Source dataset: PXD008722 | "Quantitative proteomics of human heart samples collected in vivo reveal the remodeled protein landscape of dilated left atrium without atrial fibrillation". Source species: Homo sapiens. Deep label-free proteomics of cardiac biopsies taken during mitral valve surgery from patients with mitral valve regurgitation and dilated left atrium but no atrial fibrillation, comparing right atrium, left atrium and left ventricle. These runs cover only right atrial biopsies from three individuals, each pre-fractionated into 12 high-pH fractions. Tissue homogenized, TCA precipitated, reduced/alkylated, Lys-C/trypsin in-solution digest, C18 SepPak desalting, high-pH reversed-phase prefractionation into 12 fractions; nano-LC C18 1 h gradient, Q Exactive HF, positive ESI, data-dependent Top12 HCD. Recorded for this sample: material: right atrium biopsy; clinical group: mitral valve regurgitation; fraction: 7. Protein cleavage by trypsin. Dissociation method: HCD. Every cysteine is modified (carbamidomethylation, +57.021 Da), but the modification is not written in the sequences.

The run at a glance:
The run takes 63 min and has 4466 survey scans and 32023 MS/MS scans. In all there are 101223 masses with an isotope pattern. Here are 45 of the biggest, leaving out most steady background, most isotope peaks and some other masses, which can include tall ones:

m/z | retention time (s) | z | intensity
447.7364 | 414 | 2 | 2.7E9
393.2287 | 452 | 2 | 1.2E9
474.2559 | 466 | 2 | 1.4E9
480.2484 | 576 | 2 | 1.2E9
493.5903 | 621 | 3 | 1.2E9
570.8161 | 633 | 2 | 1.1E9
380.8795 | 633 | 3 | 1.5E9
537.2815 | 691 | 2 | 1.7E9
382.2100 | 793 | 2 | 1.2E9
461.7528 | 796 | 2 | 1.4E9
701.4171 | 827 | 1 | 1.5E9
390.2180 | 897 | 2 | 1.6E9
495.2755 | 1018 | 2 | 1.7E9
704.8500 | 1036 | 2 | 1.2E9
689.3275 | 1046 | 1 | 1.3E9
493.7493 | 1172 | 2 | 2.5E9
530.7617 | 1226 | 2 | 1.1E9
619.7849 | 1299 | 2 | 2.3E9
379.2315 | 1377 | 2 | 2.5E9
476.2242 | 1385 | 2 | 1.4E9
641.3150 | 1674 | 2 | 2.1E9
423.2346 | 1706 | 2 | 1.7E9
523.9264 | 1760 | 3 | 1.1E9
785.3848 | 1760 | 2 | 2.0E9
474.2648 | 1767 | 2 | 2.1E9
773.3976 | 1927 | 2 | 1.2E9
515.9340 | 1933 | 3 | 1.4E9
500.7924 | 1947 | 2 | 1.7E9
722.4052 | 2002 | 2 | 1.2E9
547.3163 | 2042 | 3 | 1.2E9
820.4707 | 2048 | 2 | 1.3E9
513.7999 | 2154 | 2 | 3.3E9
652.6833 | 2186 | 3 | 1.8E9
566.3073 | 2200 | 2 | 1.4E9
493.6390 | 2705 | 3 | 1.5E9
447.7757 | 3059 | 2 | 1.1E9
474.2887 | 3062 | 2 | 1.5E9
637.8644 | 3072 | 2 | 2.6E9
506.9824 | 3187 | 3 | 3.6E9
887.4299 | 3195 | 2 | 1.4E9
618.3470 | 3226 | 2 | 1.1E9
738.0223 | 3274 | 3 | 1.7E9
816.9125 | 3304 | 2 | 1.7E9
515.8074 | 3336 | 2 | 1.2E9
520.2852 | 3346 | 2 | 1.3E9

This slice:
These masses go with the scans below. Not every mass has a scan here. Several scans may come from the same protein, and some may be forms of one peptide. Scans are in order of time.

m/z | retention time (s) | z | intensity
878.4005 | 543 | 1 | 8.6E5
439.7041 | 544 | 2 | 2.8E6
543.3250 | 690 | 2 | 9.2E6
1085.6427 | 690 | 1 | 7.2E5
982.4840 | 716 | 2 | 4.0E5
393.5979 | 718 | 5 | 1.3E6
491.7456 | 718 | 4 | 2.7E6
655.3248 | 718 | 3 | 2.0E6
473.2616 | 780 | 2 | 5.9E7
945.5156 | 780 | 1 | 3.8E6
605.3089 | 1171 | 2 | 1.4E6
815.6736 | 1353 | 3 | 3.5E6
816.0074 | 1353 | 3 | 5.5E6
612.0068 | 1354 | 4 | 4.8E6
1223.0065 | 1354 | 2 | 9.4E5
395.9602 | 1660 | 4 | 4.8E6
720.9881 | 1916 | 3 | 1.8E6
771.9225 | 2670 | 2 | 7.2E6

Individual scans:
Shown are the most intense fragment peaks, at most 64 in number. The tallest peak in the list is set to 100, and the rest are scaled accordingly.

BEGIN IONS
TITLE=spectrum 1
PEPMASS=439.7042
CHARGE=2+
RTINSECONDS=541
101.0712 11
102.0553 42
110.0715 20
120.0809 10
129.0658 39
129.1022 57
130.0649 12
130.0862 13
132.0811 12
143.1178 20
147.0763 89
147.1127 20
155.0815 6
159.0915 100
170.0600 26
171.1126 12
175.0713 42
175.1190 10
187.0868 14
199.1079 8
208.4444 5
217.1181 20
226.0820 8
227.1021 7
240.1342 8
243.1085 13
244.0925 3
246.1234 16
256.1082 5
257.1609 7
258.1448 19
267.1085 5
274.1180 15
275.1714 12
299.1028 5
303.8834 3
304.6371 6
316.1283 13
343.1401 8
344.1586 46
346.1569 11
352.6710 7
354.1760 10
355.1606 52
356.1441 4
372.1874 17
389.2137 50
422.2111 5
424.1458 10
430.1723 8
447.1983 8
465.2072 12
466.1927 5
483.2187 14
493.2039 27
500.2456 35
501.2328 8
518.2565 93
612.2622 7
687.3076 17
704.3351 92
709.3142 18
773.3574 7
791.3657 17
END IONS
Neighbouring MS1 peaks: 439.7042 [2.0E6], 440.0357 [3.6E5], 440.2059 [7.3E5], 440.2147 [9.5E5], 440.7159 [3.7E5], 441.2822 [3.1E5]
Sequence: SSWENQK
Estimated confidence: confident
Could also be: none
Protein: Nebulin-related-anchoring protein (NRAP, Q86VF7)
Assigned peaks: 147.11 y1, 275.17 y2, 389.21 y3, 518.26 y4, 704.34 y5, 352.67 y5^2+, 791.37 y6, 175.07 b2, 129.10 y1-H2O, 130.09 y1-NH3, 257.16 y2-H2O, 258.14 y2-NH3, 372.19 y3-NH3, 500.25 y4-H2O, 501.23 y4-NH3, 687.31 y5-NH3, 344.16 y5-NH3^2+, 773.36 y6-H2O, 343.14 b3-H2O, 147.08 a2, 226.08 internal EN-H2O, 243.11 internal NQ, 244.09 internal EN, 246.12 internal SW-CO, 256.11 internal SW-H2O, 274.12 internal SW, 316.13 internal WE, 430.17 internal WEN, 101.07 immonium Q, 102.06 immonium E, 159.09 immonium W

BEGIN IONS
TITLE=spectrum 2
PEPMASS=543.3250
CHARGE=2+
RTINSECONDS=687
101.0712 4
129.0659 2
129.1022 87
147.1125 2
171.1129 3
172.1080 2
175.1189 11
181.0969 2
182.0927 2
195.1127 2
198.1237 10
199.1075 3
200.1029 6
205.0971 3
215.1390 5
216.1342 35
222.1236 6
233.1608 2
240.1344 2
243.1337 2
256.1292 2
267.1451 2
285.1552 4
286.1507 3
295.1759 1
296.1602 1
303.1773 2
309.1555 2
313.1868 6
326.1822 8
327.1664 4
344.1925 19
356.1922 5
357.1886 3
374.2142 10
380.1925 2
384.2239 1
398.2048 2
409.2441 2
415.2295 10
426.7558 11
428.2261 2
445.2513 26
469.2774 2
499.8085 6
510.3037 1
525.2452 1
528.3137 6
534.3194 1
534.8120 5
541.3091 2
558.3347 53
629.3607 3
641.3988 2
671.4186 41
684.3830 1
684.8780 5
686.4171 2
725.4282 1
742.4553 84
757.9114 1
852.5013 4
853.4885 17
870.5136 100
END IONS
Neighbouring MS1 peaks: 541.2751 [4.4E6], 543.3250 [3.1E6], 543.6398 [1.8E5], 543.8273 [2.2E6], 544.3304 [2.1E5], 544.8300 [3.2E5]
Sequence: SKQAILAAQR
Estimated confidence: confident
Could also be: none
Protein: Endothelial differentiation-related factor 1 (EDF1, O60869)
Assigned peaks: 175.12 y1, 303.18 y2, 374.21 y3, 445.25 y4, 558.33 y5, 671.42 y6, 742.46 y7, 870.51 y8, 499.81 y9^2+, 216.13 b2, 344.19 b3, 415.23 b4, 528.31 b5, 641.40 b6, 286.15 y2-NH3, 357.19 y3-NH3, 428.23 y4-NH3, 541.31 y5-NH3, 725.43 y7-NH3, 853.49 y8-NH3, 198.12 b2-H2O, 199.11 b2-NH3, 326.18 b3-H2O, 327.17 b3-NH3, 398.20 b4-NH3, 510.30 b5-H2O, 534.32 p-H2O^2+, 534.81 p-NH3^2+, 172.11 internal QA-CO, 200.10 internal QA, 313.19 internal QAI, 384.22 internal LAAQ, 101.07 immonium Q

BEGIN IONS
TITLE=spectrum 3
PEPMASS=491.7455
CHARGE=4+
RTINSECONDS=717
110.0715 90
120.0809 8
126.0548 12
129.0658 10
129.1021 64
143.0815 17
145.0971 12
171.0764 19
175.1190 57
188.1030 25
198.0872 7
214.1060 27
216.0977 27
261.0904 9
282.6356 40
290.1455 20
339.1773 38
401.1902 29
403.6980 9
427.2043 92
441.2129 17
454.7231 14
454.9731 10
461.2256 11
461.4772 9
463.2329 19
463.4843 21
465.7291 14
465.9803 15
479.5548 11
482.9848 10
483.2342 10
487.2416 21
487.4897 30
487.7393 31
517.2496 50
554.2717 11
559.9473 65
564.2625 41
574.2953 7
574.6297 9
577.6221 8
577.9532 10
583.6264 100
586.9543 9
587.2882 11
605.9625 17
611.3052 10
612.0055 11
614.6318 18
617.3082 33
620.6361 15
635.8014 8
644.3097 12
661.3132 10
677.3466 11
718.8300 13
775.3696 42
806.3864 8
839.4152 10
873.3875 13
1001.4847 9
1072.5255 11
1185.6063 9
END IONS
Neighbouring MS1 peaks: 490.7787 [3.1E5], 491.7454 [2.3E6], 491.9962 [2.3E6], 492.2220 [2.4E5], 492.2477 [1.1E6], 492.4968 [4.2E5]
Sequence: NTAKLDRETEELHHDR
Estimated confidence: confident
Could also be: none
Protein: Endothelial differentiation-related factor 1 (EDF1, O60869)
Assigned peaks: 175.12 y1, 290.15 y2, 427.20 y3, 214.11 y3^2+, 564.26 y4, 282.64 y4^2+, 677.35 y5, 339.18 y5^2+, 806.39 y6, 403.70 y6^2+, 661.31 y10^2+, 441.21 y10^3+, 718.83 y11^2+, 479.55 y11^3+, 775.37 y12^2+, 517.25 y12^3+, 839.42 y13^2+, 559.95 y13^3+, 583.63 y14^3+, 617.31 y15^3+, 463.23 y15^4+, 216.10 b2, 644.31 b11^2+, 198.09 b2-H2O, 635.80 b11-NH3^2+, 188.10 a2, 487.24 p-H2O^4+, 487.49 p-NH3^4+, 110.07 immonium H, 463.48 y15^4+ isotope, 487.74 p-NH3^4+ isotope

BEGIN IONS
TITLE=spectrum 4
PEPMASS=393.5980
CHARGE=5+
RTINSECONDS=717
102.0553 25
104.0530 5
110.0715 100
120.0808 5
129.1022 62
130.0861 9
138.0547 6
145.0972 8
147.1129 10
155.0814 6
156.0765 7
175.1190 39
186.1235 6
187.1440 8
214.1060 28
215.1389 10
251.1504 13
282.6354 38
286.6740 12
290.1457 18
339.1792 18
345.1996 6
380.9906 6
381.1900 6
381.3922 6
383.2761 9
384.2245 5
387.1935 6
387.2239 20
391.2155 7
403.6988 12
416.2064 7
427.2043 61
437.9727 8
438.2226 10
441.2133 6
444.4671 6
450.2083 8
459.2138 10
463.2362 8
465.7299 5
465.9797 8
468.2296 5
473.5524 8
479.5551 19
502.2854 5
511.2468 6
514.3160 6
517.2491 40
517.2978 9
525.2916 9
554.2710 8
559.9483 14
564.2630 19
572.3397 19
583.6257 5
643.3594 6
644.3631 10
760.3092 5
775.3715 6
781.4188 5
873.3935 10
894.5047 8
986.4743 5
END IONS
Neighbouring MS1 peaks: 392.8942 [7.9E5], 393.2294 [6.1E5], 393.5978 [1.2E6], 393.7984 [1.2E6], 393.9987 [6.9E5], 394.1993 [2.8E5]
Same neutral mass as scan 3, in a different charge state and at about the same time. The peaks in common include scan 3's y5^2+, y6^2+, y10^3+, y11^3+, y12^2+, y12^3+, y13^3+ and y14^3+.
Sequence: NTAKLDRETEELHHDR
Estimated confidence: confident
Could also be: none
Protein: Endothelial differentiation-related factor 1 (EDF1, O60869)
Assigned peaks: 175.12 y1, 290.15 y2, 427.20 y3, 214.11 y3^2+, 564.26 y4, 282.64 y4^2+, 339.18 y5^2+, 403.70 y6^2+, 441.21 y10^3+, 479.56 y11^3+, 775.37 y12^2+, 517.25 y12^3+, 559.95 y13^3+, 583.63 y14^3+, 459.21 y7-H2O^2+, 391.22 b7-H2O^2+, 251.15 internal LH, 102.06 immonium E, 110.07 immonium H

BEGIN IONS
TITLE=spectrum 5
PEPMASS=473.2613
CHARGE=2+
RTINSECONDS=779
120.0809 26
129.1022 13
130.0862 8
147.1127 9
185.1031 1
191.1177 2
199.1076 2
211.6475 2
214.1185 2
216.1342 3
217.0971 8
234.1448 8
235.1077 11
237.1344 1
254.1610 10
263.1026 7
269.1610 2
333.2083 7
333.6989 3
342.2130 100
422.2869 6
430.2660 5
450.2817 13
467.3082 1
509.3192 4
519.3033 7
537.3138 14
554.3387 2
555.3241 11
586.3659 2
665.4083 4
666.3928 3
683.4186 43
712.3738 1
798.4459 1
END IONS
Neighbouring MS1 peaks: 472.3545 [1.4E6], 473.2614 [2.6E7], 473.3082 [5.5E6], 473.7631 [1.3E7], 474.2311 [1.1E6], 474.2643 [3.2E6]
Sequence: FDPRPVSK
Estimated confidence: confident
Could also be: none
Protein: Transport and Golgi organization protein 2 homolog (TANGO2, Q6ICL3)
Assigned peaks: 147.11 y1, 234.14 y2, 430.27 y4, 586.37 y5, 683.42 y6, 342.21 y6^2+, 798.45 y7, 263.10 b2, 712.37 b6, 129.10 y1-H2O, 130.09 y1-NH3, 216.13 y2-H2O, 665.41 y6-H2O, 666.39 y6-NH3, 333.70 y6-NH3^2+, 235.11 a2, 254.16 internal PR, 450.28 internal PRPV, 537.31 internal PRPVS, 120.08 immonium F

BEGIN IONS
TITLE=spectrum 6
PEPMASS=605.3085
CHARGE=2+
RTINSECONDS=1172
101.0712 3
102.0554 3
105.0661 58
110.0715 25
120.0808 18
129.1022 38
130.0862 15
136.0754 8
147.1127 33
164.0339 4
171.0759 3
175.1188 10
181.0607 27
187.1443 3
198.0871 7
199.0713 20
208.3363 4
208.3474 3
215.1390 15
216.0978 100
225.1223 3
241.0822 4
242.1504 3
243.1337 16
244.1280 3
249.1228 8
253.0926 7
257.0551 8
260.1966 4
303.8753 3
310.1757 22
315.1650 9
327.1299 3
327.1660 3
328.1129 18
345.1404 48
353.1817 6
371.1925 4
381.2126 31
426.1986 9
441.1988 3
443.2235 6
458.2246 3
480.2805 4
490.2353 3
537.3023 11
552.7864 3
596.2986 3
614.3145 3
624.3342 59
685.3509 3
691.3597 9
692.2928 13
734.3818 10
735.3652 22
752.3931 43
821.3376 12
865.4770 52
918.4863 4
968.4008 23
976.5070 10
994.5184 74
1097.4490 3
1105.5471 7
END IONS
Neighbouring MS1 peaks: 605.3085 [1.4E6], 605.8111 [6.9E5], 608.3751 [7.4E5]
Sequence: SQELQSGVAYK
Estimated confidence: confident
Could also be: none
Protein: Nebulin-related-anchoring protein (NRAP, Q86VF7)
Assigned peaks: 147.11 y1, 310.18 y2, 381.21 y3, 480.28 y4, 537.30 y5, 624.33 y6, 752.39 y7, 865.48 y8, 994.52 y9, 216.10 b2, 345.14 b3, 458.22 b4, 129.10 y1-H2O, 130.09 y1-NH3, 734.38 y7-H2O, 735.37 y7-NH3, 976.51 y9-H2O, 1105.55 y10-NH3, 552.79 y10-H2O^2+, 198.09 b2-H2O, 199.07 b2-NH3, 327.13 b3-H2O, 328.11 b3-NH3, 441.20 b4-NH3, 596.30 p-H2O^2+, 215.14 internal EL-CO, 225.12 internal EL-H2O, 242.15 internal LQ, 243.13 internal EL, 244.13 internal SGV, 315.17 internal SGVA, 353.18 internal QEL-H2O, 371.19 internal QEL, 101.07 immonium Q, 102.06 immonium E, 136.08 immonium Y

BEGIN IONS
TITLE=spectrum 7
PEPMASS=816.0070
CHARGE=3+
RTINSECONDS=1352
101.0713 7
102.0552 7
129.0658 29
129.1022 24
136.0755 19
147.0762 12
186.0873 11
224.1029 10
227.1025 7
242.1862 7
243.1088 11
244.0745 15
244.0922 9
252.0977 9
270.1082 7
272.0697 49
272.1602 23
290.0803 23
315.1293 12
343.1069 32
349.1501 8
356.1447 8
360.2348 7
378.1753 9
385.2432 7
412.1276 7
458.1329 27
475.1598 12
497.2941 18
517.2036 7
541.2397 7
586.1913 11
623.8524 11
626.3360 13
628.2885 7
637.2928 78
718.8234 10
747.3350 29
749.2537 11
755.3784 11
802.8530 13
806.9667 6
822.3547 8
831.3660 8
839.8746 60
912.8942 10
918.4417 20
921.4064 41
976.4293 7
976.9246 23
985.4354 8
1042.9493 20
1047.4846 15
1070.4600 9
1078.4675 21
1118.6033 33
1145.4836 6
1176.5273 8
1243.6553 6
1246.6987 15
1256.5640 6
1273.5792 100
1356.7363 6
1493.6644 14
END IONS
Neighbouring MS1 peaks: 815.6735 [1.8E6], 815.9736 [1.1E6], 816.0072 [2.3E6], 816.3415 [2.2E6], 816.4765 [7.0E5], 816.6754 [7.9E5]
Sequence: ECADQYGQGYPEEYEEHRGK via the M+1 peak
Estimated confidence: confident
Could also be: none
Protein: Nebulin-related-anchoring protein (NRAP, Q86VF7)
Assigned peaks: 360.23 y3, 497.29 y4, 626.34 y5, 755.38 y6, 918.44 y7, 1047.48 y8, 1176.53 y9, 1273.58 y10, 637.29 y10^2+, 718.82 y11^2+, 1493.66 y12, 747.34 y12^2+, 839.87 y14^2+, 921.41 y15^2+, 985.44 y16^2+, 1042.95 y17^2+, 1078.47 y18^2+, 290.08 b2, 129.10 y1-H2O, 628.29 y10-H2O^2+, 802.85 y13-NH3^2+, 831.37 y14-NH3^2+, 912.89 y15-NH3^2+, 976.43 y16-H2O^2+, 976.92 y16-NH3^2+, 272.07 b2-H2O, 343.11 b3-H2O, 458.13 b4-H2O, 586.19 b5-H2O, 749.25 b6-H2O, 102.06 a1, 186.09 internal GQ, 227.10 internal PE, 243.11 internal GQG, 244.09 internal DQ, 315.13 internal ADQ, 349.15 internal QYG, 356.14 internal PEE, 475.16 internal CADQ, 101.07 immonium Q, 136.08 immonium Y

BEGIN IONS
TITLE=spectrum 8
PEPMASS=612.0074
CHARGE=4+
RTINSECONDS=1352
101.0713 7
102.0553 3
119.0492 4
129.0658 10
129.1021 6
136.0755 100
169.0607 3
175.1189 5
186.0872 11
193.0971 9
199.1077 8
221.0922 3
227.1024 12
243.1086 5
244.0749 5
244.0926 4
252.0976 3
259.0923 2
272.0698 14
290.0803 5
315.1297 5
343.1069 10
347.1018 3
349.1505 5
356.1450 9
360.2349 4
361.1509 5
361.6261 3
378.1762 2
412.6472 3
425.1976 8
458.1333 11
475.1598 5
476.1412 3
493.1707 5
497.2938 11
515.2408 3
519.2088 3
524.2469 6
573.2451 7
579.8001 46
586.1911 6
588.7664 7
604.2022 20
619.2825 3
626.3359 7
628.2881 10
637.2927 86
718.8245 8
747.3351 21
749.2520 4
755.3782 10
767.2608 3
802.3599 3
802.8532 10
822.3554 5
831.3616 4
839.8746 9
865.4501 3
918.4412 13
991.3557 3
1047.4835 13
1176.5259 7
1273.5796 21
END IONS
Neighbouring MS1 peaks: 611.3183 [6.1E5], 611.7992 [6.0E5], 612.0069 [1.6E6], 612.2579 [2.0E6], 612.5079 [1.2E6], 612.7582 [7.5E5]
Sequence: ECADQYGQGYPEEYEEHRGK
Estimated confidence: confident
Could also be: none
Protein: Nebulin-related-anchoring protein (NRAP, Q86VF7)
Assigned peaks: 360.23 y3, 497.29 y4, 626.34 y5, 755.38 y6, 918.44 y7, 1047.48 y8, 524.25 y8^2+, 1176.53 y9, 588.77 y9^2+, 1273.58 y10, 637.29 y10^2+, 425.20 y10^3+, 718.82 y11^2+, 747.34 y12^2+, 839.87 y14^2+, 290.08 b2, 476.14 b4, 604.20 b5, 767.26 b6, 129.10 y1-H2O, 515.24 y8-H2O^2+, 628.29 y10-H2O^2+, 802.36 y13-H2O^2+, 802.85 y13-NH3^2+, 831.36 y14-NH3^2+, 272.07 b2-H2O, 343.11 b3-H2O, 458.13 b4-H2O, 586.19 b5-H2O, 749.25 b6-H2O, 991.36 b9-H2O, 102.06 a1, 186.09 internal GQ, 193.10 internal YG-CO, 199.11 internal PE-CO, 221.09 internal YG, 227.10 internal PE, 243.11 internal GQG, 244.09 internal DQ, 259.09 internal EE, 315.13 internal ADQ, 347.10 internal CAD, 349.15 internal QYG, 356.15 internal PEE, 475.16 internal CADQ, 519.21 internal YPEE, 101.07 immonium Q, 136.08 immonium Y

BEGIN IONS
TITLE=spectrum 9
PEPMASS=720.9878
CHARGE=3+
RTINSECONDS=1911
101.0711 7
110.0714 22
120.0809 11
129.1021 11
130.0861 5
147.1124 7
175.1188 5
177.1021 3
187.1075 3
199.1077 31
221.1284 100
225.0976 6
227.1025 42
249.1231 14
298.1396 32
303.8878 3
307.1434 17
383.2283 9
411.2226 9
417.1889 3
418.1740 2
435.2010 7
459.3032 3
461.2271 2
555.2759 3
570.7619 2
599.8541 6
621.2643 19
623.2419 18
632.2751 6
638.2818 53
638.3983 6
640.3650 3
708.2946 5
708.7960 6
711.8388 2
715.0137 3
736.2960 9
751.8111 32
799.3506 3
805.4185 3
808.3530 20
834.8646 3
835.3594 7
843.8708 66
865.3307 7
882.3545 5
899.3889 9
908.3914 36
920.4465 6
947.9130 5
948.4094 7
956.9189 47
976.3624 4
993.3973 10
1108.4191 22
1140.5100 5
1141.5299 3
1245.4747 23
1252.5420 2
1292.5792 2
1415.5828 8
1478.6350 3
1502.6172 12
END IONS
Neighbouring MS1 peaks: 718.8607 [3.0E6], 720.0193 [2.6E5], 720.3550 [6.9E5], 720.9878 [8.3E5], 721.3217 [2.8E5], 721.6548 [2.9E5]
Sequence: TFPEAISGIHDQEDGEQCK
Estimated confidence: confident
Could also be: none
Protein: Nebulin-related-anchoring protein (NRAP, Q86VF7)
Assigned peaks: 147.11 y1, 307.14 y2, 435.20 y3, 621.26 y5, 736.30 y6, 865.33 y7, 993.40 y8, 1108.42 y9, 1245.47 y10, 623.24 y10^2+, 1415.58 y12, 708.29 y12^2+, 1502.62 y13, 751.81 y13^2+, 808.35 y14^2+, 843.87 y15^2+, 908.39 y16^2+, 956.92 y17^2+, 638.28 y17^3+, 249.12 b2, 799.35 b15^2+, 129.10 y1-H2O, 130.09 y1-NH3, 417.19 y3-H2O, 418.17 y3-NH3, 976.36 y8-NH3, 834.86 y15-H2O^2+, 835.36 y15-NH3^2+, 899.39 y16-H2O^2+, 947.91 y17-H2O^2+, 948.41 y17-NH3^2+, 221.13 a2, 199.11 internal PE-CO, 227.10 internal PE, 298.14 internal PEA, 411.22 internal PEAI, 555.28 internal PEAISG, 101.07 immonium Q, 110.07 immonium H, 120.08 immonium F, 708.80 y12^2+ isotope

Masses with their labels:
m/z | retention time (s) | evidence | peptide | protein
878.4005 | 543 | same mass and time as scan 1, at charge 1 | SSWENQK | NRAP
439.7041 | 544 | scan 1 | SSWENQK | NRAP
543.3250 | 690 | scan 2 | SKQAILAAQR | EDF1
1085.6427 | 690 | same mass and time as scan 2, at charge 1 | SKQAILAAQR | EDF1
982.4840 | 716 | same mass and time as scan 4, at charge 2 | NTAKLDRETEELHHDR | EDF1
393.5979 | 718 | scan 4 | NTAKLDRETEELHHDR | EDF1
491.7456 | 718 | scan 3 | NTAKLDRETEELHHDR | EDF1
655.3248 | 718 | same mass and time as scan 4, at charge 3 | NTAKLDRETEELHHDR | EDF1
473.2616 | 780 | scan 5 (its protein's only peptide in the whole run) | FDPRPVSK | TANGO2 (rests on one peptide)
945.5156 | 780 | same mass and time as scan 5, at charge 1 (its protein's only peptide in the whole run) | FDPRPVSK | TANGO2 (rests on one peptide)
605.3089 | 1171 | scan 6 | SQELQSGVAYK | NRAP
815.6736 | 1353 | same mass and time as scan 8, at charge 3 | ECADQYGQGYPEEYEEHRGK | NRAP
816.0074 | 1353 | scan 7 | ECADQYGQGYPEEYEEHRGK via the M+1 peak | NRAP
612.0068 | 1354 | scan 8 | ECADQYGQGYPEEYEEHRGK | NRAP
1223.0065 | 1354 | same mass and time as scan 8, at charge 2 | ECADQYGQGYPEEYEEHRGK | NRAP
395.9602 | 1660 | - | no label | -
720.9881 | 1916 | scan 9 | TFPEAISGIHDQEDGEQCK | NRAP
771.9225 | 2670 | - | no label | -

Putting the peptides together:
- Scans 1, 6, 7, 8 and 9: 4 peptides of Nebulin-related-anchoring protein (NRAP, Q86VF7). These scans cover residues 78-96, 289-308, 742-752 and 788-794 of its 1730 residues.
- Scans 2, 3 and 4: 2 peptides of Endothelial differentiation-related factor 1 (EDF1, O60869). These scans cover residues 24-33 and 57-72 of its 148 residues.